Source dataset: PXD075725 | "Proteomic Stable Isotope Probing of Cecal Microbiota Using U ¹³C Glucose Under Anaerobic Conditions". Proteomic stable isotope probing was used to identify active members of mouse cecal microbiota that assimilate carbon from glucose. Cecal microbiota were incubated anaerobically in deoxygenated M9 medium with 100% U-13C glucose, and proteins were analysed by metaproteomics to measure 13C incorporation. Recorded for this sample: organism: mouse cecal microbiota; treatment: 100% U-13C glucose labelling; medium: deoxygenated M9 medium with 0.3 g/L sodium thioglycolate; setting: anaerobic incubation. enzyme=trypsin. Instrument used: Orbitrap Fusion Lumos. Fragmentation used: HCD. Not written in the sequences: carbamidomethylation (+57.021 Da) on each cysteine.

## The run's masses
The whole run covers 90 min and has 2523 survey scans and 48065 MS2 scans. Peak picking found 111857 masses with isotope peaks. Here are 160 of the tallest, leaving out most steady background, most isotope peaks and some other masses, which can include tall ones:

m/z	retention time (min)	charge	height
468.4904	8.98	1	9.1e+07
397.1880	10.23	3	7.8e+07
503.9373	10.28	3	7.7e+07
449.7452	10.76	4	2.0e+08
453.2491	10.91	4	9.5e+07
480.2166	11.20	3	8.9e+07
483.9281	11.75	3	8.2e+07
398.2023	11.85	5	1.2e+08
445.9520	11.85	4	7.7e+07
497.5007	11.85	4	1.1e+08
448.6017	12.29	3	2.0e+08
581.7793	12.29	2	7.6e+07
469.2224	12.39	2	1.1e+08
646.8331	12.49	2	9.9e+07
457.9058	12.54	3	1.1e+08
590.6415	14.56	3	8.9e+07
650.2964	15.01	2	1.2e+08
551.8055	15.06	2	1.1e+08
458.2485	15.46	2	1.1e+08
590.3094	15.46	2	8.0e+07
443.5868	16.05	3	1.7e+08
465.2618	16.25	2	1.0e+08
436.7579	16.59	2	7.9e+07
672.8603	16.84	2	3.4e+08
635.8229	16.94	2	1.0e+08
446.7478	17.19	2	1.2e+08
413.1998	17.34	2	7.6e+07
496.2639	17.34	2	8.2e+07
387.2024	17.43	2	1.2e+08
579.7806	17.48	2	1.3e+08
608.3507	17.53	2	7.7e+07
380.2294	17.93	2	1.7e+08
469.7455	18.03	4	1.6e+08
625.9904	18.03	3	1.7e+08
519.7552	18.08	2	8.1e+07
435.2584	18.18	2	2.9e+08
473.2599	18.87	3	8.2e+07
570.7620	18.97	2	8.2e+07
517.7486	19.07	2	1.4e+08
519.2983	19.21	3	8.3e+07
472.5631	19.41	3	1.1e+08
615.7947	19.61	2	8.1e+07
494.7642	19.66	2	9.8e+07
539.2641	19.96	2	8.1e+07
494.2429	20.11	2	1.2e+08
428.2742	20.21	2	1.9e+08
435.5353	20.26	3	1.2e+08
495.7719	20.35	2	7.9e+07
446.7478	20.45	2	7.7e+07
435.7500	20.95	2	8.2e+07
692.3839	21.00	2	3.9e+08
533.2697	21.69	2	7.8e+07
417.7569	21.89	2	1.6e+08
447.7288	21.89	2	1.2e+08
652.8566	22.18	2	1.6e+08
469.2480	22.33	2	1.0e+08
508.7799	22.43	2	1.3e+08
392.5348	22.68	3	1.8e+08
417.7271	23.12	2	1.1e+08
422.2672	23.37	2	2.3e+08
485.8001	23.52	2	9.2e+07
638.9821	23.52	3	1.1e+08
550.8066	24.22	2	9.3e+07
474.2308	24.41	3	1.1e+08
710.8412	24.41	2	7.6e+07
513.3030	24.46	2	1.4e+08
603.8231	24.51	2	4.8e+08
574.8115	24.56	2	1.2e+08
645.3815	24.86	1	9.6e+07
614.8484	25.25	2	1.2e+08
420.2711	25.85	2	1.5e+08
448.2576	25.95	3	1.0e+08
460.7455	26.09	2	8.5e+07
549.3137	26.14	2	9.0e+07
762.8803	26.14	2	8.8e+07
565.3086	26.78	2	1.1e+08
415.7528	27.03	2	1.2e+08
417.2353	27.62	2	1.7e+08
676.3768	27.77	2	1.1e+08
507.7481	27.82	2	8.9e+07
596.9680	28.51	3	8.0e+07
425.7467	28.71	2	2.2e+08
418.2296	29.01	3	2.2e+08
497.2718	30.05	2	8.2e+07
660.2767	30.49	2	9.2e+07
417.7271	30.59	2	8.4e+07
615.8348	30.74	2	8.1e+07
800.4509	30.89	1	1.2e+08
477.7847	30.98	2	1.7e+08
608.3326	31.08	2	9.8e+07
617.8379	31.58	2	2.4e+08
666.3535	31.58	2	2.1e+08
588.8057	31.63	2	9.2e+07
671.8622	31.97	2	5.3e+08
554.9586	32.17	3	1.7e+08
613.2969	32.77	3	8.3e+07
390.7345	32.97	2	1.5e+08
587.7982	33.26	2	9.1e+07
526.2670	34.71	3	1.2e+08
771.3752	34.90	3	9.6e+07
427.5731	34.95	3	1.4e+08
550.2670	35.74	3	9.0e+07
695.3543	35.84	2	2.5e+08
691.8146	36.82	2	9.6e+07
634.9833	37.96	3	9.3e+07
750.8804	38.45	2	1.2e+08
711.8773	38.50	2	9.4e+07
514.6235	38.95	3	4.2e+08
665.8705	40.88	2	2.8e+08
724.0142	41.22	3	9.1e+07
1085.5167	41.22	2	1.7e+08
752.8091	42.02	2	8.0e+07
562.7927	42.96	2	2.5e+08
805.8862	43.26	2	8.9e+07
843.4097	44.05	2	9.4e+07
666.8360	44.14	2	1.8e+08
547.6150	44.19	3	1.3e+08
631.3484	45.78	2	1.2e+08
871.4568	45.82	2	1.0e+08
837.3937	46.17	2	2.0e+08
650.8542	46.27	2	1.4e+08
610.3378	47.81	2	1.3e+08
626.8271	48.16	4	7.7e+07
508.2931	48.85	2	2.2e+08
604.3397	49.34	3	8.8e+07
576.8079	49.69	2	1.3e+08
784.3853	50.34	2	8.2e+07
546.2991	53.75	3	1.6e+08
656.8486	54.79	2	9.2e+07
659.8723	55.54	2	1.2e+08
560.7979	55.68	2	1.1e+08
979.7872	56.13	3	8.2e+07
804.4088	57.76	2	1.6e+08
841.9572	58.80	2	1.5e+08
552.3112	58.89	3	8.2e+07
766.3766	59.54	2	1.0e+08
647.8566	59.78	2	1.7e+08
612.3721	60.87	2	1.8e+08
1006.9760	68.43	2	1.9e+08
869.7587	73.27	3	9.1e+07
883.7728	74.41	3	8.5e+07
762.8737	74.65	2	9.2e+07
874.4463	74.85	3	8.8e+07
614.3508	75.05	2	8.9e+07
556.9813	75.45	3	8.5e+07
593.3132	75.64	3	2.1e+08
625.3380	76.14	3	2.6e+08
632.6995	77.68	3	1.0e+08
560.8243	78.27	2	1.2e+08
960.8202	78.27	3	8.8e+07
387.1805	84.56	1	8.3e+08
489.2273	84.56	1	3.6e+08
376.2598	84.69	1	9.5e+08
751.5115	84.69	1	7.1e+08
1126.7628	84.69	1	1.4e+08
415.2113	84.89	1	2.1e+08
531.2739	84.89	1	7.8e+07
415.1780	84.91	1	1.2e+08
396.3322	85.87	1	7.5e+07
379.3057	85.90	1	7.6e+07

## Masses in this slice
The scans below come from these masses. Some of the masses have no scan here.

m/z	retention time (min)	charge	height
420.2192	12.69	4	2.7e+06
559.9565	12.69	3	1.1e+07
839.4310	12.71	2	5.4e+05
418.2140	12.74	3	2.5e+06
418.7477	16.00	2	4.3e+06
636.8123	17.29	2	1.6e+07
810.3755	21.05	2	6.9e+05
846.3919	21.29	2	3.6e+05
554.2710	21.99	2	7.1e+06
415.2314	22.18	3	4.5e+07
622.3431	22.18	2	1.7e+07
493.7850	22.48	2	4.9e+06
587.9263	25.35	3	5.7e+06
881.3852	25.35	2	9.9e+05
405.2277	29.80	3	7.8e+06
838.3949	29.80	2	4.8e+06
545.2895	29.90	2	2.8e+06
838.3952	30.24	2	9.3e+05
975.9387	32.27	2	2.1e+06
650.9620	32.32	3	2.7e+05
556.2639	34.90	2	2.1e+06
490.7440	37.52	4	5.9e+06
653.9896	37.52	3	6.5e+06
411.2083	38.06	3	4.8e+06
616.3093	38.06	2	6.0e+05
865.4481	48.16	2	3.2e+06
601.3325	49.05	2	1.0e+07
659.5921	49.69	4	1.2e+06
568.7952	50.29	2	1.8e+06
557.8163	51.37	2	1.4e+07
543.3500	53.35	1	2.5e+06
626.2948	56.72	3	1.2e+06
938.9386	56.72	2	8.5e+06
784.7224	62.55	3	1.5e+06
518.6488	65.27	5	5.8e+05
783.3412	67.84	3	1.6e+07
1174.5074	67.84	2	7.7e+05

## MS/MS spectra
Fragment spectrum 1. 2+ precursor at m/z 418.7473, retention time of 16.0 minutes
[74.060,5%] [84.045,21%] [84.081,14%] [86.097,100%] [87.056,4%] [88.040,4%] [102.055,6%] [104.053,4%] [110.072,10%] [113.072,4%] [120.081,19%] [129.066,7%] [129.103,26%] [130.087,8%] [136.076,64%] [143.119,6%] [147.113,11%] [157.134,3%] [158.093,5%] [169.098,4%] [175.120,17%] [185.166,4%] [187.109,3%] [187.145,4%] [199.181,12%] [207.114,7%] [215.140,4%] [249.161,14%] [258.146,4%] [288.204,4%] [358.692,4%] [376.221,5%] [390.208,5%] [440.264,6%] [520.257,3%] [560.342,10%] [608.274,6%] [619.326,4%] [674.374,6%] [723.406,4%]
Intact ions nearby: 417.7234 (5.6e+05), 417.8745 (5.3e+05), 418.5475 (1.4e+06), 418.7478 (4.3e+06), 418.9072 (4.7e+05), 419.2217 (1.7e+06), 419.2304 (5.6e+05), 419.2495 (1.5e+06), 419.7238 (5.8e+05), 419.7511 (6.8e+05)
Candidate: LYALTQK [60%]
Annotated peaks: Imm-L/I at 86.097 | Imm-Y at 136.076 | y1-H2O at 129.103 | Imm-Q-NH3 at 84.045 | a2 at 249.161 | Imm-K-NH3 at 84.081 | y1 at 147.113 | y5 at 560.342 | y1-NH3 at 130.087 | Imm-T at 74.060 | y3 at 376.221 | y2-NH3 at 258.146 | internal-LT-CO at 187.145 | internal-LT at 215.140 | y6 at 723.406

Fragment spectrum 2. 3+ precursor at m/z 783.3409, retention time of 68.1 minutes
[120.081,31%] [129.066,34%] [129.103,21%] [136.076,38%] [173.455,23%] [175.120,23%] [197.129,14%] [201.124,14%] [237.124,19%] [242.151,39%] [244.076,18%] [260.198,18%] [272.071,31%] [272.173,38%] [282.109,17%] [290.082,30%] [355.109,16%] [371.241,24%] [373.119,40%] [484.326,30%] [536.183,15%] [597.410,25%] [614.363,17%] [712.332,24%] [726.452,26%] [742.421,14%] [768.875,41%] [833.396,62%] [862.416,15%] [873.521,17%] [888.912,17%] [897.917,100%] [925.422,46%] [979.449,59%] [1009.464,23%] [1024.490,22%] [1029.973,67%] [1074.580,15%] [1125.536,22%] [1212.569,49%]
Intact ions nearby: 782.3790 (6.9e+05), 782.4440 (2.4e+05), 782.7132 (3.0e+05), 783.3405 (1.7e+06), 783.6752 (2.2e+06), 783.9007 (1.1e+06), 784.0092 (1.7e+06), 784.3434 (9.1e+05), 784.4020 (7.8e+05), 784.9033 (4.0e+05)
Candidate: ECTYEEICAAMKEASEGELK [90%]
Annotated peaks: y16^2+ at 897.917 | y18^2+ at 1029.973 | y15^2+ at 833.396 | y17^2+ at 979.449 | y14^2+ at 768.875 | b3-H2O at 373.119 | Imm-Y at 136.076 | b2-H2O at 272.071 | b2 at 290.082 | y13^2+ at 712.332 | y1-H2O at 129.103 | y2 at 260.198 | y16-H2O^2+ at 888.912 | b4-H2O at 536.183 | y8 at 862.416
Probable co-eluting peptide: AGLLSTVCNYVVDR/2 at m/z 783.90, with b2 at 129.066 | y1 at 175.120 | b3 at 242.151 | y7 at 925.422 | y8 at 1024.490 | y9 at 1125.536 | y10 at 1212.569

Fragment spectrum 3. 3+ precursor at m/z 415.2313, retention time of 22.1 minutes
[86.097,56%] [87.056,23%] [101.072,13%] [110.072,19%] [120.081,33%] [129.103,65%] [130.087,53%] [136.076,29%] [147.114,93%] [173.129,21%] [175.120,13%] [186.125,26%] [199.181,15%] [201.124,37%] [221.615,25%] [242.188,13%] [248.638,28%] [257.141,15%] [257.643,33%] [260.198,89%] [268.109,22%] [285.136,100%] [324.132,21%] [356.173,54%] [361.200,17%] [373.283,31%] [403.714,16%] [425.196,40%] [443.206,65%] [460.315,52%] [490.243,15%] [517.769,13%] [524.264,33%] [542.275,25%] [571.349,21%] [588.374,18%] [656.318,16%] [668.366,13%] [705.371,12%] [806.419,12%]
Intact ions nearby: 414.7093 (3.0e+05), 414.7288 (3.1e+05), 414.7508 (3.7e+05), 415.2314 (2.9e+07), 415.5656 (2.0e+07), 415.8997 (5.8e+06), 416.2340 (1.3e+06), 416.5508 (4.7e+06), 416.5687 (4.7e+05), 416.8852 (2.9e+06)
Candidate: FHASVNQSILK [99%]
Annotated peaks: b2 at 285.136 | y1 at 147.114 | y2 at 260.198 | y1-H2O at 129.103 | b4 at 443.206 | Imm-L/I at 86.097 | b3 at 356.173 | y1-NH3 at 130.087 | y4 at 460.315 | b4-H2O at 425.196 | internal-SI at 201.124 | b5-H2O at 524.264 | Imm-F at 120.081 | y3 at 373.283 | b5 at 542.275 | Imm-N at 87.056 | y5-NH3 at 571.349 | internal-SI-CO at 173.129 | Imm-H at 110.072 | y5 at 588.374 | b6 at 656.318 | a2 at 257.141 | y2-H2O at 242.188 | Imm-Q at 101.072

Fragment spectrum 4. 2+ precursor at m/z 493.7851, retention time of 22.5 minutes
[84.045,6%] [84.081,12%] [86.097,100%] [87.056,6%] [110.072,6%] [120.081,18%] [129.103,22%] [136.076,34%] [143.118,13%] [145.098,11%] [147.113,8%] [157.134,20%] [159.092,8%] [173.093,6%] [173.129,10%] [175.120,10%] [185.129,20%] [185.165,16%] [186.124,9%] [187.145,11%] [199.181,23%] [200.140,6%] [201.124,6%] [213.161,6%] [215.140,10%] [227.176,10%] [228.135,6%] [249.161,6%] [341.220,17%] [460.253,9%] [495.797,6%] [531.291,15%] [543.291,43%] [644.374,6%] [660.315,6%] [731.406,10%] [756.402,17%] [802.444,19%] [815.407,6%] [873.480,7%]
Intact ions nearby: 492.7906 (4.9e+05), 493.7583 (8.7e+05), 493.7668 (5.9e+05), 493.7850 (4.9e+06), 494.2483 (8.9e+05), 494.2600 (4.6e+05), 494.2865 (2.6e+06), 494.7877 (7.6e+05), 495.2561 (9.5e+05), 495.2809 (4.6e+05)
Candidate: IAASLAGVER [99%]
Annotated peaks: Imm-L/I at 86.097 | a2 at 157.134 | b2 at 185.129 | y8 at 802.444 | internal-LAGV at 341.220 | y5 at 531.291 | y1 at 175.120 | y7 at 731.406 | y4 at 460.253 | y9 at 873.480 | Imm-E-H2O at 84.045 | y6 at 644.374 | internal-AGV at 228.135

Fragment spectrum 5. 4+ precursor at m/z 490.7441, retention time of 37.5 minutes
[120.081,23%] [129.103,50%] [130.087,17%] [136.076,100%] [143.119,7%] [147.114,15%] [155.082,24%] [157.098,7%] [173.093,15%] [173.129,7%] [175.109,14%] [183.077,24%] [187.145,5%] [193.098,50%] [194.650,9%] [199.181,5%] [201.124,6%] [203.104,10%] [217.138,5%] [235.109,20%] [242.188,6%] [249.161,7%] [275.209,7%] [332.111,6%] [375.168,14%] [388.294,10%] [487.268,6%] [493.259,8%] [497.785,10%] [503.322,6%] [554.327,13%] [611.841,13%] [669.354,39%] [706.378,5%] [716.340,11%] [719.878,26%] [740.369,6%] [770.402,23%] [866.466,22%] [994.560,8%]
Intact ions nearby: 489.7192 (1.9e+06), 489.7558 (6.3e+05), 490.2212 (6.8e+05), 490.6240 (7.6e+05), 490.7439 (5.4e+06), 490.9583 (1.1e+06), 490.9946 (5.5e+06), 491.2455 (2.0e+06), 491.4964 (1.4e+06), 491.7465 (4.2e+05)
Candidate: EAGYTTDDIKSFEDLKK [99%]
Annotated peaks: Imm-Y at 136.076 | y1-H2O at 129.103 | y11^2+ at 669.354 | y12^2+ at 719.878 | b2-H2O at 183.077 | y13^2+ at 770.402 | Imm-F at 120.081 | y7 at 866.466 | internal-SF at 235.109 | y1-NH3 at 130.087 | a2 at 173.093 | y1 at 147.114 | internal-TT-CO at 175.109 | y10^2+ at 611.841 | y9^2+ at 554.327 | y3 at 388.294 | y8^2+ at 497.785 | internal-TT at 203.104 | y3^2+ at 194.650 | y8 at 994.560 | y2 at 275.209 | internal-TDD at 332.111 | y4 at 503.322 | internal-IK at 242.188

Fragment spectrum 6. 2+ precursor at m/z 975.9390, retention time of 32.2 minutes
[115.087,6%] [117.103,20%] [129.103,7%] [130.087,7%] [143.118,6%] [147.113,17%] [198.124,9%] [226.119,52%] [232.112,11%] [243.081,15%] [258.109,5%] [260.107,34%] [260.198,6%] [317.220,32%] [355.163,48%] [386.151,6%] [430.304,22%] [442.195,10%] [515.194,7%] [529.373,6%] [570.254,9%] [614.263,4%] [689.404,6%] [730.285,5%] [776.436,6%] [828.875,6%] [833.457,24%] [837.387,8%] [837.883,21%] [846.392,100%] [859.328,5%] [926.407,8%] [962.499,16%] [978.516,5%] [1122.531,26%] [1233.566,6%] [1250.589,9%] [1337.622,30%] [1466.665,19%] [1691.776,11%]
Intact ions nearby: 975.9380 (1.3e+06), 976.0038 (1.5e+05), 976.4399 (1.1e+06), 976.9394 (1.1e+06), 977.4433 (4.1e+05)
Candidate: VCPQESQCEGSCVLGIK [99%]
Annotated peaks: y15^2+ at 846.392 | internal-PQ at 226.119 | internal-PQE at 355.163 | b2 at 260.107 | y3 at 317.220 | y12 at 1337.622 | y10 at 1122.531 | y8 at 833.457 | y4 at 430.304 | y15-NH3^2+ at 837.883 | y13 at 1466.665 | y1 at 147.113 | y9 at 962.499 | a2 at 232.112 | y15 at 1691.776 | internal-PQES at 442.195 | internal-PQ-CO at 198.124 | y11 at 1250.589 | internal-PQESQ at 570.254 | y15-H2O^2+ at 837.387 | y16^2+ at 926.407 | internal-CPQE at 515.194 | y1-H2O at 129.103 | y1-NH3 at 130.087 | y2 at 260.198 | y11-NH3 at 1233.566 | internal-CPQ at 386.151 | y6 at 689.404 | y5 at 529.373 | y7 at 776.436 | internal-QE at 258.109 | internal-PQESQC at 730.285 | b5 at 614.263

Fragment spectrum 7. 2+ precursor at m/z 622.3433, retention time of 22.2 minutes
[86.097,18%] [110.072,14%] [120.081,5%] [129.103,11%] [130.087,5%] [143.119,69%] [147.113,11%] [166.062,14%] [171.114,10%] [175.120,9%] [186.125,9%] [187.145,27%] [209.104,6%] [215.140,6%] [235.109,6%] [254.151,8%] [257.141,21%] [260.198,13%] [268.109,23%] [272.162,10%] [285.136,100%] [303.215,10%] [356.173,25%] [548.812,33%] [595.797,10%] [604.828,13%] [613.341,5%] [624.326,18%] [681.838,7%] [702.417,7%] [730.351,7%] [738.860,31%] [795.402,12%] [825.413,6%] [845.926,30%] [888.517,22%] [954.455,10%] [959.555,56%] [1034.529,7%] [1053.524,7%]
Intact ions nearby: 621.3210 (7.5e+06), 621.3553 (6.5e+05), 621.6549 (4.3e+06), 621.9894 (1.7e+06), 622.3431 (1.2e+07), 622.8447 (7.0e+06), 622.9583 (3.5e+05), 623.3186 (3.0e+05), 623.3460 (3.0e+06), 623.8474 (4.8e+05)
Same neutral mass as scan 3, at another charge and at about the same time. Recurring here: scan 3's b2, b3, y1 and y2.
Candidate: FHASVNQSILK [99%]
Annotated peaks: b2 at 285.136 | y9 at 959.555 | y10^2+ at 548.812 | b3 at 356.173 | y8 at 888.517 | a2 at 257.141 | Imm-L/I at 86.097 | Imm-H at 110.072 | y2 at 260.198 | y1 at 147.113 | y1-H2O at 129.103 | y6 at 702.417 | internal-HA at 209.104 | Imm-F at 120.081 | p-H2O^2+ at 613.341 | y1-NH3 at 130.087

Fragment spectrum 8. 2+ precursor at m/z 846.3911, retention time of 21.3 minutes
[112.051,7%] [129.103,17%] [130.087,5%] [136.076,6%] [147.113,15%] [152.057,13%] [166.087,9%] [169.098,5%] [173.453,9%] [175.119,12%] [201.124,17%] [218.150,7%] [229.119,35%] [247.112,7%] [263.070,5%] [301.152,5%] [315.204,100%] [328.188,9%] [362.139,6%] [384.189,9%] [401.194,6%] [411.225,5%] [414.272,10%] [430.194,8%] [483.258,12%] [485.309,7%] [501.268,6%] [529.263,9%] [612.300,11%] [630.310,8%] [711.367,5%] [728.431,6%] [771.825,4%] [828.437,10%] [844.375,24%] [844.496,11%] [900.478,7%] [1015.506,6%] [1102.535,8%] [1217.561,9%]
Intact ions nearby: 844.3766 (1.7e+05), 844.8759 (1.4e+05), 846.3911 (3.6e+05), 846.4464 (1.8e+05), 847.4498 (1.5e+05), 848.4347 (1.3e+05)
Candidate: VEVM(ox)DSDGDGSVAVPAK [99%]
Annotated peaks: y3 at 315.204 | b2 at 229.119 | a2 at 201.124 | y1-H2O at 129.103 | y1 at 147.113 | y4 at 414.272 | b3 at 328.188 | y13 at 1217.561 | y12 at 1102.535 | internal-VM(ox) at 247.112 | y2 at 218.150 | y5 at 485.309 | y10 at 900.478 | y11 at 1015.506 | internal-VM(ox)D at 362.139 | y8 at 728.431 | y1-NH3 at 130.087 | internal-M(ox)D at 263.070 | internal-PA at 169.098 | b4-CH4SO at 411.225

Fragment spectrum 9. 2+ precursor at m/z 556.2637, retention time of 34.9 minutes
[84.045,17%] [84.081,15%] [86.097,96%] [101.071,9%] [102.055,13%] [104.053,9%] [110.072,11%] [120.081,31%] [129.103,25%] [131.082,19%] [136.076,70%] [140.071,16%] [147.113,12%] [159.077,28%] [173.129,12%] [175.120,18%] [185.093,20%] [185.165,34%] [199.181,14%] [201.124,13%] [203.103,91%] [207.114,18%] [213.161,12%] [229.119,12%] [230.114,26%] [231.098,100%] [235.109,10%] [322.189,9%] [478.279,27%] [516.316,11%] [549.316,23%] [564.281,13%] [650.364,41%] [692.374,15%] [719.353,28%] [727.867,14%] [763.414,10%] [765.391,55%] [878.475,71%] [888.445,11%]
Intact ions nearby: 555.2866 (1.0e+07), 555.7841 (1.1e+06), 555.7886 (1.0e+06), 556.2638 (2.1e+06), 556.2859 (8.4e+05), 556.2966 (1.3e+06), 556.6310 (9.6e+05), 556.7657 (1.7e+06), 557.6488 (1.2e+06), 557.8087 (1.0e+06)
Candidate: SAAYPGFYVH [30%]
Annotated peaks: Imm-Y at 136.076 | Imm-F at 120.081 | y6 at 719.353 | b2 at 159.077 | b3 at 230.114 | a2 at 131.082 | Imm-H at 110.072

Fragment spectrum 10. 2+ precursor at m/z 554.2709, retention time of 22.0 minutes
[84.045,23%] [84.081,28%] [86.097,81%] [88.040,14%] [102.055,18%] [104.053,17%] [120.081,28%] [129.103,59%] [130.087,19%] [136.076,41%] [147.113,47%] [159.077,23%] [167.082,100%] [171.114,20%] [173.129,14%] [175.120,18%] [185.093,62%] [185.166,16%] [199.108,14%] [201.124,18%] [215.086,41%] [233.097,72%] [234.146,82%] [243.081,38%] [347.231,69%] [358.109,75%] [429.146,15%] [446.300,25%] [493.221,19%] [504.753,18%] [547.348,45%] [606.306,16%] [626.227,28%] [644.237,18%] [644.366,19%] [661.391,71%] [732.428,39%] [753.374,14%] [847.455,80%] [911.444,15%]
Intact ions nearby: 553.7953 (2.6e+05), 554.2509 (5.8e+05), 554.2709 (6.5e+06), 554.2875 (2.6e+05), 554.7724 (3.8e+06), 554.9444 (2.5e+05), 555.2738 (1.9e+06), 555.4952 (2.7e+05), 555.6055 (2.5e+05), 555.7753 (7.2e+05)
Candidate: EMDANTVLSK [99%]
Annotated peaks: y2 at 234.146 | Imm-L/I at 86.097 | y8 at 847.455 | b3-H2O at 358.109 | a2 at 233.097 | y6 at 661.391 | y3 at 347.231 | y1-H2O at 129.103 | y1 at 147.113 | y5 at 547.348 | y7 at 732.428 | b2-H2O at 243.081 | Imm-K-NH3 at 84.081 | y4 at 446.300 | Imm-E-H2O at 84.045 | y6-NH3 at 644.366 | y1-NH3 at 130.087 | a1 at 102.055 | internal-TV at 201.124 | b6-H2O at 644.237 | Imm-M at 104.053 | b4-H2O at 429.146 | internal-TV-CO at 173.129 | Imm-D at 88.040

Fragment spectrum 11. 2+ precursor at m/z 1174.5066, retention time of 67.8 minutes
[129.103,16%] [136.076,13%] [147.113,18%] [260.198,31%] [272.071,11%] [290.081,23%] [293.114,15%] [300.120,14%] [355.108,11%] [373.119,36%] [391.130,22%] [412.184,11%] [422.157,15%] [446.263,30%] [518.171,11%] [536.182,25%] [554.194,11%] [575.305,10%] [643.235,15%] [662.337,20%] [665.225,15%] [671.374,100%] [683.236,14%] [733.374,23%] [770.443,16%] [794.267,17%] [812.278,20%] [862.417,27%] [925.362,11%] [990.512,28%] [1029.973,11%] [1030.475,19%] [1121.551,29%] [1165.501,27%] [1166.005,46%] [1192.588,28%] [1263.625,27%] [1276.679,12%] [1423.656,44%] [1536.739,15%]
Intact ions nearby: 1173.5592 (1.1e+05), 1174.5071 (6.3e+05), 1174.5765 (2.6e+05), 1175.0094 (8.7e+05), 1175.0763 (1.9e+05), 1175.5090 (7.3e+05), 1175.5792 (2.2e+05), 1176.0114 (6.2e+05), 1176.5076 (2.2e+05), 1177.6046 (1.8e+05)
The same neutral mass as scan 2, at another charge and at about the same time. Recurring here: scan 2's b2, y2, y8 and y18^2+.
Candidate: ECTYEEICAAMKEASEGELK [99%]
Annotated peaks: p-NH3^2+ at 1166.005 | y13 at 1423.656 | b3-H2O at 373.119 | y2 at 260.198 | y4 at 446.263 | y10 at 1121.551 | y9 at 990.512 | y11 at 1192.588 | y8 at 862.417 | p-H2O^2+ at 1165.501 | y12 at 1263.625 | b4-H2O at 536.182 | b2 at 290.081 | y7 at 733.374 | b3 at 391.130 | y6 at 662.337 | b6 at 812.278 | y18^2+ isotope at 1030.475 | y1 at 147.113 | b6-H2O at 794.267 | y1-H2O at 129.103 | internal-YE at 293.114 | internal-YEE at 422.157 | b5-H2O at 665.225 | y14 at 1536.739 | b5 at 683.236 | Imm-Y at 136.076 | b4 at 554.194 | y18^2+ at 1029.973 | b2-H2O at 272.071 | b7 at 925.362 | y5 at 575.305

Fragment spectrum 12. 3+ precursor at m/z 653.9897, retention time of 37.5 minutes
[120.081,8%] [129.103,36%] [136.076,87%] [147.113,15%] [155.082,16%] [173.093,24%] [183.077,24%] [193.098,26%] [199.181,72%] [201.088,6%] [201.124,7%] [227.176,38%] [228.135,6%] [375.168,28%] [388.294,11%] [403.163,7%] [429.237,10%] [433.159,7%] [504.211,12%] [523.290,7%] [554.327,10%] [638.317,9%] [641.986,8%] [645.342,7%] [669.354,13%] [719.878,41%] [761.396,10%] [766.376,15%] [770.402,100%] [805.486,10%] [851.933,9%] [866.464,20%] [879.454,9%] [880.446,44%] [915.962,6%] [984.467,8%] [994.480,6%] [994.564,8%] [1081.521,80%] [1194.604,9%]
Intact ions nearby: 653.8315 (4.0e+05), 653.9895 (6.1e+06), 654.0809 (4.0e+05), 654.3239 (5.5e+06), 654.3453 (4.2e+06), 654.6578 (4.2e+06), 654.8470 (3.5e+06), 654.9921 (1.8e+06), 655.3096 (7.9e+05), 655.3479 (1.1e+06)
Same neutral mass as scan 5, at another charge and at about the same time. The peaks in common include that scan's y1, y3, y7, y8, y9^2+, y11^2+, y12^2+ and y13^2+.
Candidate: EAGYTTDDIKSFEDLKK [99%]
Annotated peaks: y13^2+ at 770.402 | Imm-Y at 136.076 | y15^2+ at 880.446 | y12^2+ at 719.878 | y1-H2O at 129.103 | a2 at 173.093 | b2-H2O at 183.077 | y7 at 866.464 | y1 at 147.113 | y11^2+ at 669.354 | b5-H2O at 504.211 | y3 at 388.294 | y9^2+ at 554.327 | y13-H2O^2+ at 761.396 | y14^2+ at 851.933 | y8 at 994.564 | Imm-F at 120.081 | internal-TTDD at 433.159 | b4-H2O at 403.163 | y16^2+ at 915.962 | b2 at 201.088

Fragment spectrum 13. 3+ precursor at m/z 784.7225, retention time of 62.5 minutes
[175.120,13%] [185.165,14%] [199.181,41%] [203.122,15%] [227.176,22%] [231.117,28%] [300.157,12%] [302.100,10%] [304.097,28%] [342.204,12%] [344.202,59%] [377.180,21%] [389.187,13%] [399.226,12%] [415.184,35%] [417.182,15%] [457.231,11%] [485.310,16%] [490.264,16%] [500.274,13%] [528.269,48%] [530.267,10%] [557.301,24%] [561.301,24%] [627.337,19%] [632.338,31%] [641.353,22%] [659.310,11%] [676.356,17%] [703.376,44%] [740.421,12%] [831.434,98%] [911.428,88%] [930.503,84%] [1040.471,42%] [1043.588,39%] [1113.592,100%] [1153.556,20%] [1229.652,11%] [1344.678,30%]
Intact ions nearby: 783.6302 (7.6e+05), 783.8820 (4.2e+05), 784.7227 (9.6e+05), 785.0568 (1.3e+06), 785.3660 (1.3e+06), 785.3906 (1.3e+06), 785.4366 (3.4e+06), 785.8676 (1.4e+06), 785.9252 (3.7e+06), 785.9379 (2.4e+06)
Candidate: VLDEAEMAAAPFGDEHAIPAIGK [60%]
Annotated peaks: b5 at 528.269 | y13^2+ at 676.356 | y5 at 485.310 | a2 at 185.165 | a5 at 500.274 | b4 at 457.231

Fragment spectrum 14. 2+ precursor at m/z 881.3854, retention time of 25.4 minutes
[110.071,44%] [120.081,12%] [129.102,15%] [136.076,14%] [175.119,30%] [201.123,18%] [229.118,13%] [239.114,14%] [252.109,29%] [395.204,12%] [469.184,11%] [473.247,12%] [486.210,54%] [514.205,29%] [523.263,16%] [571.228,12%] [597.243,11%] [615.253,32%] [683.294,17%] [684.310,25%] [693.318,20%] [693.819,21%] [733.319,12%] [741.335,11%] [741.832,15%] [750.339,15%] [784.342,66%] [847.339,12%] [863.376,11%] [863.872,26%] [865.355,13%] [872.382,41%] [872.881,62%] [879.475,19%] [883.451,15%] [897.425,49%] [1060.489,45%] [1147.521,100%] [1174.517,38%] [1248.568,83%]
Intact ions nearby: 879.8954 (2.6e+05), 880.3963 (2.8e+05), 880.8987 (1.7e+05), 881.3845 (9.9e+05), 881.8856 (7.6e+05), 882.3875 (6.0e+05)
Candidate: FDNHTSYITCGAGYR [99%]
Annotated peaks: y10 at 1147.521 | y11 at 1248.568 | y7 at 784.342 | p-NH3^2+ at 872.881 | a4 at 486.210 | y8 at 897.425 | y9 at 1060.489 | Imm-H at 110.071 | p-H2O^2+ at 872.382 | b5 at 615.253 | y1 at 175.119 | b4 at 514.205 | internal-NH at 252.109 | y12-H2O^2+ at 684.310 | y12^2+ isotope at 693.819 | y12^2+ at 693.318 | y6 at 683.294 | y5 at 523.263 | y13-NH3^2+ at 741.832 | y13^2+ at 750.339 | internal-HT at 239.114 | Imm-Y at 136.076 | b7 at 865.355 | y3 at 395.204 | b7-H2O at 847.339 | Imm-F at 120.081 | y13-H2O^2+ at 741.335 | b5-H2O at 597.243

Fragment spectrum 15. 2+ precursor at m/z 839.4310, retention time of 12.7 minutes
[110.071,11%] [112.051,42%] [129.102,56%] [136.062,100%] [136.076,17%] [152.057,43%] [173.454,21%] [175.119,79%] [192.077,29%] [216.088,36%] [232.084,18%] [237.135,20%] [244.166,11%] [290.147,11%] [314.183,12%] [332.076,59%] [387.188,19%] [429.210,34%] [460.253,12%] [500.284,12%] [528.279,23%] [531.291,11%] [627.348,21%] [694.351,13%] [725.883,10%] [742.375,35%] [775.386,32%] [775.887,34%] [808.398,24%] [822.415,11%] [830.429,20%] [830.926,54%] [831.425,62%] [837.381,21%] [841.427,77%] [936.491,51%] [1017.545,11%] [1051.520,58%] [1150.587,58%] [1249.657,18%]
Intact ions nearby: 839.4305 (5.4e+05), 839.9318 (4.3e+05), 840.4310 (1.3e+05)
Candidate: KGQDVVDKNYAAVDR [99%]
Annotated peaks: y1 at 175.119 | p-NH3^2+ isotope at 831.425 | y9 at 1051.520 | y10 at 1150.587 | p-NH3^2+ at 830.926 | y8 at 936.491 | b7 at 742.375 | b4 at 429.210 | y14^2+ isotope at 775.887 | y14^2+ at 775.386 | y7 at 808.398 | b5 at 528.279 | b6 at 627.348 | p-H2O^2+ at 830.429 | y11 at 1249.657 | Imm-Y at 136.076 | y6 at 694.351 | y4 at 460.253 | a5 at 500.284 | b3 at 314.183 | y2 at 290.147 | y5 at 531.291

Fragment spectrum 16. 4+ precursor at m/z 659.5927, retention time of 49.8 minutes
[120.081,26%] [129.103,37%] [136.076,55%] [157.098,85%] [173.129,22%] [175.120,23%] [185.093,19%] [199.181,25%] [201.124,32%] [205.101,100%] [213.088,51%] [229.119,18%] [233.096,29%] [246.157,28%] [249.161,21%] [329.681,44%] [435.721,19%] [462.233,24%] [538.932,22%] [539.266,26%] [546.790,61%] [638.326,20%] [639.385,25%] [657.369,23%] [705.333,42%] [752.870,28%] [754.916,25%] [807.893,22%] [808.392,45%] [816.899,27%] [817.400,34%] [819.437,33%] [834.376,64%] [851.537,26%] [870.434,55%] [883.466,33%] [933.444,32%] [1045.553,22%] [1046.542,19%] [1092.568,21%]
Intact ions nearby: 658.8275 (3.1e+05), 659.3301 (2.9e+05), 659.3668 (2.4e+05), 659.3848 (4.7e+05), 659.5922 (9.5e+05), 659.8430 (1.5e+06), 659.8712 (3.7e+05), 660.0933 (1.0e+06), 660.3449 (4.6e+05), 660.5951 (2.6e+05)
Candidate: NLKFETLQLHVGQEQPDPVTDAR [90%]
Annotated peaks: y8 at 870.434 | y6^2+ at 329.681 | b14^2+ at 819.437 | b15^2+ at 883.466 | y2 at 246.157 | Imm-F at 120.081 | b13^2+ at 754.916 | y4 at 462.233 | y1 at 175.120 | y8^2+ at 435.721

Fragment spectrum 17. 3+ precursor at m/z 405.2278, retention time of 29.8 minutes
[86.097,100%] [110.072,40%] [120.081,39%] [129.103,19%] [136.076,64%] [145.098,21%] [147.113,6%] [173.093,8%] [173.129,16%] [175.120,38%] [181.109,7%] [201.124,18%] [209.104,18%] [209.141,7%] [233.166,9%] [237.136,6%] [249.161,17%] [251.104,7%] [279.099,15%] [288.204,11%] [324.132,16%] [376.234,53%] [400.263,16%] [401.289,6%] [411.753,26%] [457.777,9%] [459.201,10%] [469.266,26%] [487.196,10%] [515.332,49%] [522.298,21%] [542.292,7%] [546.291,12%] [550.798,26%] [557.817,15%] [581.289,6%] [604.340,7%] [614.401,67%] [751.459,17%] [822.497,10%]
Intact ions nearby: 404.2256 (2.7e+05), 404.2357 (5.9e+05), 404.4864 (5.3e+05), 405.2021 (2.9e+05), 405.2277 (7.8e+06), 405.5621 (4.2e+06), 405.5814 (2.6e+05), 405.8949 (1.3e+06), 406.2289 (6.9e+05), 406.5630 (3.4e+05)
Candidate: IYDAHVNLLR [99%]
Annotated peaks: Imm-L/I at 86.097 | y5 at 614.401 | Imm-Y at 136.076 | y6^2+ at 376.234 | y4 at 515.332 | Imm-H at 110.072 | y1 at 175.120 | y9^2+ at 550.798 | y7^2+ at 411.753 | y8^2+ at 469.266 | internal-AH at 209.104 | a2 at 249.161 | y6 at 751.459 | internal-DAH at 324.132 | internal-YD at 279.099 | y2 at 288.204 | y7 at 822.497 | internal-YDAH at 487.196 | internal-YD-CO at 251.104 | internal-HV-CO at 209.141 | internal-AH-CO at 181.109 | y3 at 401.289 | internal-HV at 237.136

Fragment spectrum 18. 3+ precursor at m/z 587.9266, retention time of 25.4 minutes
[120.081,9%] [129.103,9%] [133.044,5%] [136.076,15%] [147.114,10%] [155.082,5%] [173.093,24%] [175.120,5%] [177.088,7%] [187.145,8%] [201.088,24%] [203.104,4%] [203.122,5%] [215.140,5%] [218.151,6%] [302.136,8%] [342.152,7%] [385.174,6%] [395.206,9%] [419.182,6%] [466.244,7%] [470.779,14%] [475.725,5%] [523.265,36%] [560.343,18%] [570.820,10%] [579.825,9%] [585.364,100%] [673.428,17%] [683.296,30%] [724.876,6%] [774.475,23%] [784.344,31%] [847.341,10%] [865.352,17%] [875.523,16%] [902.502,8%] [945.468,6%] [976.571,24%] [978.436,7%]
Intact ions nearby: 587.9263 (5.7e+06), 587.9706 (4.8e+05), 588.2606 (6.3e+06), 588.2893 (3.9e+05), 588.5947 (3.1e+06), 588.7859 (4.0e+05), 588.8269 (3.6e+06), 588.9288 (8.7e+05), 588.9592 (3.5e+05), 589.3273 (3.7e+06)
The same neutral mass as scan 14, in a different charge state and at about the same time. Shared peaks include that scan's b7, y1, y3, y5, y6 and y7.
Candidate: FDNHTSYITCGAGYR [99%]
Annotated peaks: y5 at 523.265 | y7 at 784.344 | y6 at 683.296 | b7 at 865.352 | Imm-Y at 136.076 | b7-H2O at 847.341 | y3 at 395.206 | Imm-F at 120.081 | y4 at 466.244 | b8 at 978.436 | y6^2+ at 342.152 | y1 at 175.120 | Imm-C(cam) at 133.044

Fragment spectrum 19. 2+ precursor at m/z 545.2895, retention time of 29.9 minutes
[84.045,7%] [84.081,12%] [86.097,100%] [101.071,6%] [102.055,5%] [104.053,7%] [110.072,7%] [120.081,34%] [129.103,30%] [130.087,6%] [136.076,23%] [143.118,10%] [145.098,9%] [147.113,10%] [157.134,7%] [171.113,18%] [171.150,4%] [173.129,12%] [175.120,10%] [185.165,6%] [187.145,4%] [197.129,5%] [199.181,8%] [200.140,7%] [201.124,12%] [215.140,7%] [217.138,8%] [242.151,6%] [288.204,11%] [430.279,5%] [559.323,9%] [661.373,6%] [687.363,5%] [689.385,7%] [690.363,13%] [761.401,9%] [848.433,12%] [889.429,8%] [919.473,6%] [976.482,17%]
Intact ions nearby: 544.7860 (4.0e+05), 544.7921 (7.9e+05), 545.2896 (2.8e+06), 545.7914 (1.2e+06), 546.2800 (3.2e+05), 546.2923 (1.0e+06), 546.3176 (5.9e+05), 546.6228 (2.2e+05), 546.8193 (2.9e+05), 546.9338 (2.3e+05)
Candidate: IGASAMEAIAR [99%]
Annotated peaks: Imm-L/I at 86.097 | b2 at 171.113 | y6 at 690.363 | y8 at 848.433 | a2 at 143.118 | y1 at 175.120 | y7 at 761.401 | y5 at 559.323 | Imm-E-H2O at 84.045 | Imm-M at 104.053 | b3 at 242.151 | y9 at 919.473 | y4 at 430.279 | Imm-E at 102.055

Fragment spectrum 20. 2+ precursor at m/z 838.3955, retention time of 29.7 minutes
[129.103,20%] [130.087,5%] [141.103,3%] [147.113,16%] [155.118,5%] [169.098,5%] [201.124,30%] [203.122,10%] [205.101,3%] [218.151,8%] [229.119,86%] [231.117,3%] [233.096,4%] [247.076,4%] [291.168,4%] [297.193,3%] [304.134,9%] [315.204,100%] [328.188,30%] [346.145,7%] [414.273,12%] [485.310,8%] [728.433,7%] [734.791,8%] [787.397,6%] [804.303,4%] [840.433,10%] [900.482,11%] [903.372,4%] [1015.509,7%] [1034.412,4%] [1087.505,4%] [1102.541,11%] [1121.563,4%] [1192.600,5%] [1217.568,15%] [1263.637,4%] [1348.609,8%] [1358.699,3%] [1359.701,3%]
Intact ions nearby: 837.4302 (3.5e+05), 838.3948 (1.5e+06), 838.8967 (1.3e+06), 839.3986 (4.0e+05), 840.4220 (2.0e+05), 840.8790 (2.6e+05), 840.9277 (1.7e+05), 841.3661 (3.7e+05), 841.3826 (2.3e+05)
Relative to scan 8, this peptide measures about 15.99 Da lighter. Shared peaks include that scan's y3, y4, y5, y8, y10, y11, y12 and y13.
Candidate: VEVMDSDGDGSVAVPAK [99%]
Annotated peaks: y3 at 315.204 | b2 at 229.119 | b3 at 328.188 | a2 at 201.124 | y1-H2O at 129.103 | y1 at 147.113 | y13 at 1217.568 | y4 at 414.273 | y12 at 1102.541 | y10 at 900.482 | internal-VM-CO at 203.122 | y14 at 1348.609 | y2 at 218.151 | y5 at 485.310 | y8 at 728.433 | y11 at 1015.509 | internal-VMD at 346.145 | internal-PA at 169.098 | y1-NH3 at 130.087 | internal-MD at 247.076 | internal-VM at 231.117 | y3-H2O at 297.193 | internal-PA-CO at 141.103

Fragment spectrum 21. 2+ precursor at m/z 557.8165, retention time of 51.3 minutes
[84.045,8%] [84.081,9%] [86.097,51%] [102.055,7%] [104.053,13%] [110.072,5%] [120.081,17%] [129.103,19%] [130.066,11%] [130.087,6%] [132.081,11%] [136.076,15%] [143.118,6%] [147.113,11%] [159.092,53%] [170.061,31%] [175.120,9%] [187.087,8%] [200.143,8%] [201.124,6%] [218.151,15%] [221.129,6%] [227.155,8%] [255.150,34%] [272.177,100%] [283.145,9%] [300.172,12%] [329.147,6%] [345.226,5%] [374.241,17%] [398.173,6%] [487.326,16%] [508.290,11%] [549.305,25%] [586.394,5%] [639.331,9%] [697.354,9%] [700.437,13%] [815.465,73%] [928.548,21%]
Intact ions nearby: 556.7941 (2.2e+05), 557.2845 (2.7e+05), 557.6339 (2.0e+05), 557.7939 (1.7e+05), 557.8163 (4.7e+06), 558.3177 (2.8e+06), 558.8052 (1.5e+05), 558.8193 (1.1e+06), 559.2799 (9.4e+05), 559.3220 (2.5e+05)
Candidate: WIDNVLGVAK [99%]
Annotated peaks: a2 at 272.177 | y8 at 815.465 | Imm-W at 159.092 | Imm-L/I at 86.097 | p-NH3^2+ at 549.305 | y9 at 928.548 | y1-H2O at 129.103 | y4 at 374.241 | y5 at 487.326 | y2 at 218.151 | y7 at 700.437 | b2 at 300.172 | y1 at 147.113 | Imm-K-NH3 at 84.081 | y2-NH3 at 201.124 | y1-NH3 at 130.087 | internal-DNV at 329.147 | y6 at 586.394

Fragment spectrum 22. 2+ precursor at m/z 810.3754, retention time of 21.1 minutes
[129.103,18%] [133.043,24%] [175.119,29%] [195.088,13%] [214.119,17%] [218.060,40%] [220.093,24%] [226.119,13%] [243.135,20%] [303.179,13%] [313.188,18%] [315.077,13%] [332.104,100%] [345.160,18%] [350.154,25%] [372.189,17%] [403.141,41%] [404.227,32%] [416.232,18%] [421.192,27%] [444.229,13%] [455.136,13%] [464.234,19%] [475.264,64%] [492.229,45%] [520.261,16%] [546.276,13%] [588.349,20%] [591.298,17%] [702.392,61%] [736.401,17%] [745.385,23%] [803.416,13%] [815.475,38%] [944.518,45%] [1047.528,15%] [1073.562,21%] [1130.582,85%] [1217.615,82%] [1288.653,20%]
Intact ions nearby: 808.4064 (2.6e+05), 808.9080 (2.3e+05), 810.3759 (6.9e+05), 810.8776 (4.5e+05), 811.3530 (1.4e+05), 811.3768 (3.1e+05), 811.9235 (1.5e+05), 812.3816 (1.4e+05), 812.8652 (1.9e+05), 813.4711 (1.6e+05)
Candidate: CGNASGEEINIATQR [99%]
Annotated peaks: b3 at 332.104 | y10 at 1130.582 | y11 at 1217.615 | y4 at 475.264 | y6 at 702.392 | y8 at 944.518 | b4 at 403.141 | b2 at 218.060 | y7 at 815.475 | y3 at 404.227 | y1 at 175.119 | a1 at 133.043 | y9 at 1073.562 | y5 at 588.349 | internal-EI at 243.135 | y12 at 1288.653 | y2 at 303.179 | b3-NH3 at 315.077

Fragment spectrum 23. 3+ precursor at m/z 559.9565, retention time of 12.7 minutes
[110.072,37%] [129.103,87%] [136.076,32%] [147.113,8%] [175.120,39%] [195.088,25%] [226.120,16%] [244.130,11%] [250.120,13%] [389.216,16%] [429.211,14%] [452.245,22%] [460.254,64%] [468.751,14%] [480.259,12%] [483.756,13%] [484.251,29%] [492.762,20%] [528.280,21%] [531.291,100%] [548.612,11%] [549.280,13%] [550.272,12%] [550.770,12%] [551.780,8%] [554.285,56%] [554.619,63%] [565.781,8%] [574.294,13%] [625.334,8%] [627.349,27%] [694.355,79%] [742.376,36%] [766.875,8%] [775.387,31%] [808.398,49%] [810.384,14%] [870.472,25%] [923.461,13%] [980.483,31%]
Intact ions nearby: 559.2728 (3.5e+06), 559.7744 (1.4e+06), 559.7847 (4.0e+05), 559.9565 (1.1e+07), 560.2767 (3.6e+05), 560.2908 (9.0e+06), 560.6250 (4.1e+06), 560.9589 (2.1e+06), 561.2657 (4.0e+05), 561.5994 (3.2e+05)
The same neutral mass as scan 15, at another charge and at about the same time. Shared peaks include that scan's b6, b7, y1, y4, y5, y6, y7 and y14^2+.
Candidate: KGQDVVDKNYAAVDR [99%]
Annotated peaks: y5 at 531.291 | y6 at 694.355 | y4 at 460.254 | p-NH3^3+ isotope at 554.619 | p-NH3^3+ at 554.285 | y7 at 808.398 | y1 at 175.120 | b7 at 742.376 | Imm-Y at 136.076 | y14^2+ at 775.387 | b9-NH3^2+ at 484.251 | b6 at 627.349 | b8 at 870.472 | b5 at 528.280 | b9^2+ at 492.762 | y3 at 389.216 | b4 at 429.211 | y8^2+ at 468.751 | b10^2+ at 574.294 | b9-H2O^2+ at 483.756 | internal-DK at 244.130 | y14-NH3^2+ at 766.875 | y11^2+ at 625.334 | b10-NH3^2+ at 565.781

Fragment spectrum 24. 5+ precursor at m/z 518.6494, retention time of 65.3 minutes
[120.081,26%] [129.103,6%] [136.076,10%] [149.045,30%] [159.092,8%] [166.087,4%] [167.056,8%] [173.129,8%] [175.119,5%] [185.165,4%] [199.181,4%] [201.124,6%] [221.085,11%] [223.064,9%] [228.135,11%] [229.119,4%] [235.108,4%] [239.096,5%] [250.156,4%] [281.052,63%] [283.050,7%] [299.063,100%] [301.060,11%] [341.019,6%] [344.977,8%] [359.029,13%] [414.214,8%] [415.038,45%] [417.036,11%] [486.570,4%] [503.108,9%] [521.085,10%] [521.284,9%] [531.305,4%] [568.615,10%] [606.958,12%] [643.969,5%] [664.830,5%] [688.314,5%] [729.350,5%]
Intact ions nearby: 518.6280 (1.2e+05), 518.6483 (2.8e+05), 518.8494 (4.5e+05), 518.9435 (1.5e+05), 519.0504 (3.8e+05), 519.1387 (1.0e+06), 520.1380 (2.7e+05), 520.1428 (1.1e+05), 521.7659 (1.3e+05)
Candidate: LNWLDEDFVEHEKEFHGFAAR [90%]
Annotated peaks: Imm-F at 120.081 | y15^3+ at 606.958 | b2 at 228.135 | y14^3+ at 568.615 | y5 at 521.284 | b3 at 414.214 | Imm-W at 159.092 | y11^2+ at 664.830 | y12^2+ at 729.350 | y17^3+ at 688.314 | y1 at 175.119 | y12^3+ at 486.570

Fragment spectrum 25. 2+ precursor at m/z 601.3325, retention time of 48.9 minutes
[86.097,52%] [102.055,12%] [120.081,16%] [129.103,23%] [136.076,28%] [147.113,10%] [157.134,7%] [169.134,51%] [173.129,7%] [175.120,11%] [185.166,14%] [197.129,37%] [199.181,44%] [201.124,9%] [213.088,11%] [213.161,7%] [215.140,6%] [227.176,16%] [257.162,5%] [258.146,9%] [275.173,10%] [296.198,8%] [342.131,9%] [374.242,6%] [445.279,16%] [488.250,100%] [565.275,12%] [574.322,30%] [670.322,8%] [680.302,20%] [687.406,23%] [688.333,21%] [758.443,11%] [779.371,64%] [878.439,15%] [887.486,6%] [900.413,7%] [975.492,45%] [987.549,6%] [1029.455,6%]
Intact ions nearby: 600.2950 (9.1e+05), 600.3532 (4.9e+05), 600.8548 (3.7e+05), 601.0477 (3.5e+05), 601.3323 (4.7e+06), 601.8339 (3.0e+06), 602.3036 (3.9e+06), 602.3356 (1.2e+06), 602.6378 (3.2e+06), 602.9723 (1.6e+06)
Candidate: ILPVVDNFER [99%]
Annotated peaks: y8^2+ at 488.250 | y6 at 779.371 | Imm-L/I at 86.097 | internal-PV-CO at 169.134 | y8 at 975.492 | a2 at 199.181 | internal-PV at 197.129 | y5 at 680.302 | b2 at 227.176 | Imm-F at 120.081 | y7 at 878.439 | y4 at 565.275 | Imm-E at 102.055 | y1 at 175.120 | internal-PVV at 296.198

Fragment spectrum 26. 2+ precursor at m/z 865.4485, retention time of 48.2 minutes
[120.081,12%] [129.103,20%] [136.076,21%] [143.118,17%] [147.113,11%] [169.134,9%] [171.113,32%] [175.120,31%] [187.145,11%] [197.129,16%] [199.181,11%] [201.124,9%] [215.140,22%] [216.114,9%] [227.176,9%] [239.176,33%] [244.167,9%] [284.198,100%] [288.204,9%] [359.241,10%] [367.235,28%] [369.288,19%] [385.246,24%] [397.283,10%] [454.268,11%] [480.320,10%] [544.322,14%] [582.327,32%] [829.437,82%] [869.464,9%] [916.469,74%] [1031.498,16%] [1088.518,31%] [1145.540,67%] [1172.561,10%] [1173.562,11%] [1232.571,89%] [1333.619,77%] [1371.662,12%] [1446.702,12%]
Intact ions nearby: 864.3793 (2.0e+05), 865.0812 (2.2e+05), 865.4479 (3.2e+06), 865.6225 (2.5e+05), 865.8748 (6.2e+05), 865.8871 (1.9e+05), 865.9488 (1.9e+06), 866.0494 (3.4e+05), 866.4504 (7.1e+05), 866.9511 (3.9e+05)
Candidate: IGILTSGGDSPGMNAAIR [99%]
Annotated peaks: b3 at 284.198 | y13 at 1232.571 | y8 at 829.437 | y14 at 1333.619 | y9 at 916.469 | y12 at 1145.540 | b2 at 171.113 | y11 at 1088.518 | y1 at 175.120 | internal-GILT at 385.246 | internal-LT at 215.140 | a4 at 369.288 | a2 at 143.118 | y10 at 1031.498 | internal-LT-H2O at 197.129 | y5 at 544.322 | y15 at 1446.702 | b15 at 1371.662 | internal-LT-CO at 187.145 | internal-IL-CO at 199.181 | y3 at 359.241 | b4 at 397.283 | b5-H2O at 480.320 | y2 at 288.204 | internal-IL at 227.176

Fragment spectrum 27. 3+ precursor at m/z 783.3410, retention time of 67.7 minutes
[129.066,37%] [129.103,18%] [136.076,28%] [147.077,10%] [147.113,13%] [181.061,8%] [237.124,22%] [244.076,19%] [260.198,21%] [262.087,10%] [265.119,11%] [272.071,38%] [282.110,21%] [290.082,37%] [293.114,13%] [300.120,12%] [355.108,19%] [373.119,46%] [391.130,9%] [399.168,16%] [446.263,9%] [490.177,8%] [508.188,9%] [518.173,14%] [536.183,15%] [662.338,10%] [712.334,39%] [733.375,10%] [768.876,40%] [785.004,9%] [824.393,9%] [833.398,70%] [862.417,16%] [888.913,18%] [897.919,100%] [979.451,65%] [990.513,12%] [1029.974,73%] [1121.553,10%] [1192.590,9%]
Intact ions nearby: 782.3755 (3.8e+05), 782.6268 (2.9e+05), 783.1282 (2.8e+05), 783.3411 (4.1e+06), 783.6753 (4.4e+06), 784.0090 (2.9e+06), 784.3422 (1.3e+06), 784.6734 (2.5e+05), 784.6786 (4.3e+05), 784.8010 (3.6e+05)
Same precursor as scan 2 and at about the same time. The peaks in common include that scan's y2, y8, y13^2+, y14^2+, y15^2+, y16^2+, y17^2+ and y18^2+.
Candidate: ECTYEEICAAMKEASEGELK [99%]
Annotated peaks: y16^2+ at 897.919 | y18^2+ at 1029.974 | y15^2+ at 833.398 | y17^2+ at 979.451 | b3-H2O at 373.119 | y14^2+ at 768.876 | y13^2+ at 712.334 | b2-H2O at 272.071 | b2 at 290.082 | Imm-Y at 136.076 | internal-TY-CO at 237.124 | y2 at 260.198 | y1-H2O at 129.103 | y16-H2O^2+ at 888.913 | y8 at 862.417 | b4-H2O at 536.183 | y1 at 147.113 | internal-YE at 293.114 | y9 at 990.513 | internal-TY at 265.119 | y10 at 1121.553 | a2 at 262.087 | y7 at 733.375 | y6 at 662.338 | y4 at 446.263 | y11 at 1192.590 | b3 at 391.130 | y15-H2O^2+ at 824.393

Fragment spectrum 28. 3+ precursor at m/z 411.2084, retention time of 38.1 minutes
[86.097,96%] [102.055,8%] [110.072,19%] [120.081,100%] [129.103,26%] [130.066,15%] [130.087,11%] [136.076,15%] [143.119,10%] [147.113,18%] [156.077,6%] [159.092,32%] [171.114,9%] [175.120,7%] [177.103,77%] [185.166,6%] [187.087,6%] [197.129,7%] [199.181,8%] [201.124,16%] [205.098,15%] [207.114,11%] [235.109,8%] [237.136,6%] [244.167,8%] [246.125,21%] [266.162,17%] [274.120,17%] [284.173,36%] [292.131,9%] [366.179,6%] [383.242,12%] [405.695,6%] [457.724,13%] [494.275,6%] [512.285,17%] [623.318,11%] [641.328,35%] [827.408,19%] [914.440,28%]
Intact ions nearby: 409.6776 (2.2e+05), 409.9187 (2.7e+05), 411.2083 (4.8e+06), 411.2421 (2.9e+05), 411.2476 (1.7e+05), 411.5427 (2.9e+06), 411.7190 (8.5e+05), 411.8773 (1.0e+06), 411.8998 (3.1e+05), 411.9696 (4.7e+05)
Candidate: LGFSWEEVHK [99%]
Annotated peaks: Imm-F at 120.081 | Imm-L/I at 86.097 | internal-GF-CO at 177.103 | y2 at 284.173 | y5 at 641.328 | Imm-W at 159.092 | y7 at 914.440 | y1-H2O at 129.103 | internal-SW-CO at 246.125 | Imm-H at 110.072 | y6 at 827.408 | y1 at 147.113 | internal-SW at 274.120 | y4 at 512.285 | y2-H2O at 266.162 | internal-GF at 205.098 | y7^2+ at 457.724 | y3 at 383.242 | y5-H2O at 623.318 | y1-NH3 at 130.087 | internal-FS-CO at 207.114 | a2 at 143.119 | b2 at 171.114 | internal-GFS at 292.131 | Imm-E at 102.055 | internal-FS at 235.109 | internal-VH at 237.136 | y4-H2O at 494.275 | internal-EVH at 366.179 | y6-NH3^2+ at 405.695

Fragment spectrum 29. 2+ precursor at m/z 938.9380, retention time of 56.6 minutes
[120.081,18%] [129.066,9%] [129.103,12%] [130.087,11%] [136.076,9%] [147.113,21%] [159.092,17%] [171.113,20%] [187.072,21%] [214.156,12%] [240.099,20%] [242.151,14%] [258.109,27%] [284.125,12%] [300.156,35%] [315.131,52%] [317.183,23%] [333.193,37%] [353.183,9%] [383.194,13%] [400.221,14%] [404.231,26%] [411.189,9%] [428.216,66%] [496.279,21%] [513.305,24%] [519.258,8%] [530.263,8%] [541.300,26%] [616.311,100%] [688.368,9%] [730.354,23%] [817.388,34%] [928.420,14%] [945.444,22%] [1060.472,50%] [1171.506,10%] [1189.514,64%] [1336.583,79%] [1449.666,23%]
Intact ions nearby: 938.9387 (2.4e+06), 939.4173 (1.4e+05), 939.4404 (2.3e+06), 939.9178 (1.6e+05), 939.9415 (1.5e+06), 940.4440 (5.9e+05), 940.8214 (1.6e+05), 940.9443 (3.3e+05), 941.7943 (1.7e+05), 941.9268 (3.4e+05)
Candidate: LGEQLFEDQSNPDAWK [99%]
Annotated peaks: y5 at 616.311 | y11 at 1336.583 | b4 at 428.216 | y10 at 1189.514 | internal-GEQ at 315.131 | y9 at 1060.472 | y2 at 333.193 | b3 at 300.156 | y7 at 817.388 | internal-EQ at 258.109 | b5 at 541.300 | y3 at 404.231 | a5 at 513.305 | y12 at 1449.666 | y6 at 730.354 | y8 at 945.444 | internal-GE at 187.072 | y1 at 147.113 | b2 at 171.113 | internal-EQ-H2O at 240.099 | Imm-F at 120.081 | Imm-W at 159.092 | y8-NH3 at 928.420 | a4 at 400.221 | internal-QL at 242.151 | internal-PDA at 284.125 | y1-H2O at 129.103 | internal-QL-CO at 214.156 | y1-NH3 at 130.087 | y10-H2O at 1171.506 | b6 at 688.368 | b4-NH3 at 411.189 | y4 at 519.258

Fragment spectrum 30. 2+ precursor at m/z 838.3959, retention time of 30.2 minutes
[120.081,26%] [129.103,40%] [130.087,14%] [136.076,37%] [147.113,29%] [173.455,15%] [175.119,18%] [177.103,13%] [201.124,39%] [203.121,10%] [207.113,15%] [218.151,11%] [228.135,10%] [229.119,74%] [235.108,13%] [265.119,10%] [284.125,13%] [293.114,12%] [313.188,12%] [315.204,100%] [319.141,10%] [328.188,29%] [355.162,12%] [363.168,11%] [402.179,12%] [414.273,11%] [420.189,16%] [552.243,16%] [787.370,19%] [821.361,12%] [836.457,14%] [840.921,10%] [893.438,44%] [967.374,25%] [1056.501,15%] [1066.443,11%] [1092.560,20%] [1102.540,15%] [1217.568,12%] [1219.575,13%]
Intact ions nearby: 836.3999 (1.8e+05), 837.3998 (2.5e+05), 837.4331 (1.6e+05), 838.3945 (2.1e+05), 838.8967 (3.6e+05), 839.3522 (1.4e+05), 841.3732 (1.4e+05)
Same precursor as scan 20 and at about the same time. The peaks in common include that scan's b2, b3, y1, y2, y3, y4, y12 and y13.
Candidate: VEVMDSDGDGSVAVPAK [99%]
Annotated peaks: y3 at 315.204 | b2 at 229.119 | y1-H2O at 129.103 | a2 at 201.124 | b3 at 328.188 | y1 at 147.113 | y12 at 1102.540 | y1-NH3 at 130.087 | y13 at 1217.568 | y2 at 218.151 | y4 at 414.273

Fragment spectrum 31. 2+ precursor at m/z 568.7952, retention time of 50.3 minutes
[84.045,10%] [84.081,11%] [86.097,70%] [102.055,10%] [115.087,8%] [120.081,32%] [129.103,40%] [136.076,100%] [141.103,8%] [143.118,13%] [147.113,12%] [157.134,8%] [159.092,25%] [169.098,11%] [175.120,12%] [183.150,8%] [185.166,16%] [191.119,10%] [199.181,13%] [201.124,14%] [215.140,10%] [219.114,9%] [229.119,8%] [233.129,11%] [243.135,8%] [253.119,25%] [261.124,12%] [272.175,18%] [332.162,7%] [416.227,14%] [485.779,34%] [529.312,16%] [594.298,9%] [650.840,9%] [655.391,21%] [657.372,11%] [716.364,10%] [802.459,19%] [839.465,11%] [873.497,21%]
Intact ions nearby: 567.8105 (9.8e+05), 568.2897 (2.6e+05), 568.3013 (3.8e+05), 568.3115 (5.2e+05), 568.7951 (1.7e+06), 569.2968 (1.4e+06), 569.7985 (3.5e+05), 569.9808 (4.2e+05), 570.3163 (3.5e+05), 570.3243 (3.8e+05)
Candidate: AAVATIEEVYA [35%]
Annotated peaks: Imm-Y at 136.076 | Imm-L/I at 86.097 | y2 at 253.119 | Imm-E at 102.055 | Imm-E-H2O at 84.045 | a2 at 115.087
Probable co-eluting peptide: YPAFGNLVPR/2 at m/z 567.31, with y1 at 175.120 | b2 at 261.124 | b3 at 332.162 | y6 at 655.391 | y7 at 802.459 | y8 at 873.497

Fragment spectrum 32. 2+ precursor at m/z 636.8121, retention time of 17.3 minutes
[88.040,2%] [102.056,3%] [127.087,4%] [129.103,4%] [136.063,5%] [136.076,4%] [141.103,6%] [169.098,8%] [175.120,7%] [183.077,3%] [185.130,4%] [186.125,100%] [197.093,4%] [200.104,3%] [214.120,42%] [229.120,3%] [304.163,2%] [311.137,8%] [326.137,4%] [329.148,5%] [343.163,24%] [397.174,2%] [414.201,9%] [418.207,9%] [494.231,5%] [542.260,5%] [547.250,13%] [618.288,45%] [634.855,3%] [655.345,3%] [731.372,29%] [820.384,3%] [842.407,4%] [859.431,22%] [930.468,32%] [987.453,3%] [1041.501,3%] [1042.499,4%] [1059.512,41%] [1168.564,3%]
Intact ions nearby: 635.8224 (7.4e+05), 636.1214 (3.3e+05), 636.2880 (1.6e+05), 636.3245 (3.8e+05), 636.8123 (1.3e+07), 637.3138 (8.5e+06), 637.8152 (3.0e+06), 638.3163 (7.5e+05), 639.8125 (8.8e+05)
Candidate: NVEAQIAENER [99%]
Annotated peaks: a2 at 186.125 | y5 at 618.288 | b2 at 214.120 | y9 at 1059.512 | y8 at 930.468 | y6 at 731.372 | b3 at 343.163 | y7 at 859.431 | y4 at 547.250 | b4 at 414.201 | y3 at 418.207 | internal-EAQ-H2O at 311.137 | y1 at 175.120 | b5 at 542.260 | internal-EAQ at 329.148 | b3-NH3 at 326.137 | internal-IA at 185.130 | y7-NH3 at 842.407 | b2-NH3 at 197.093 | y9-H2O isotope at 1042.499 | y9-H2O at 1041.501 | internal-VE at 229.120 | Imm-E at 102.056 | internal-AQ at 200.104 | b6 at 655.345 | y2 at 304.163 | b4-NH3 at 397.174

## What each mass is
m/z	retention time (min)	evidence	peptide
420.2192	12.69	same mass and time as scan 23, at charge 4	KGQDVVDKNYAAVDR
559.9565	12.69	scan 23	KGQDVVDKNYAAVDR
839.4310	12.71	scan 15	KGQDVVDKNYAAVDR
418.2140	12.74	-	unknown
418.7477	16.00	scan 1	LYALTQK (uncertain)
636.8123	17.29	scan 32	NVEAQIAENER
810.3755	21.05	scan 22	CGNASGEEINIATQR
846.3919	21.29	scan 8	VEVM(ox)DSDGDGSVAVPAK
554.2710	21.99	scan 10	EMDANTVLSK
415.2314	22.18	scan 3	FHASVNQSILK
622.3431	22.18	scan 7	FHASVNQSILK
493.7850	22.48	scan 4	IAASLAGVER
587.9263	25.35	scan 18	FDNHTSYITCGAGYR
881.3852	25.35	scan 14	FDNHTSYITCGAGYR
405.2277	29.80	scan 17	IYDAHVNLLR
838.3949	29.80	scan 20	VEVMDSDGDGSVAVPAK
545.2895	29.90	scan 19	IGASAMEAIAR
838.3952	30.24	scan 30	VEVMDSDGDGSVAVPAK
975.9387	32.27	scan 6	VCPQESQCEGSCVLGIK
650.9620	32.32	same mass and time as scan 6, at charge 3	VCPQESQCEGSCVLGIK
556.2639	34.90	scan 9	SAAYPGFYVH (only a guess)
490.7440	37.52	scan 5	EAGYTTDDIKSFEDLKK
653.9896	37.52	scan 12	EAGYTTDDIKSFEDLKK
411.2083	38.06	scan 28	LGFSWEEVHK
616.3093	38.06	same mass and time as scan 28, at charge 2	LGFSWEEVHK
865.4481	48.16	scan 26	IGILTSGGDSPGMNAAIR
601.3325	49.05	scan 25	ILPVVDNFER
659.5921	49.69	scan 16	NLKFETLQLHVGQEQPDPVTDAR
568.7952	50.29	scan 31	AAVATIEEVYA (only a guess)
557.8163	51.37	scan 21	WIDNVLGVAK
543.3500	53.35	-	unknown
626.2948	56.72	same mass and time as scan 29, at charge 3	LGEQLFEDQSNPDAWK
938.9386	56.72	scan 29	LGEQLFEDQSNPDAWK
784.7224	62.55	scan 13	VLDEAEMAAAPFGDEHAIPAIGK (uncertain)
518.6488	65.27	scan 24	LNWLDEDFVEHEKEFHGFAAR
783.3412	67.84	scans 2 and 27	ECTYEEICAAMKEASEGELK
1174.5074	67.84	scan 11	ECTYEEICAAMKEASEGELK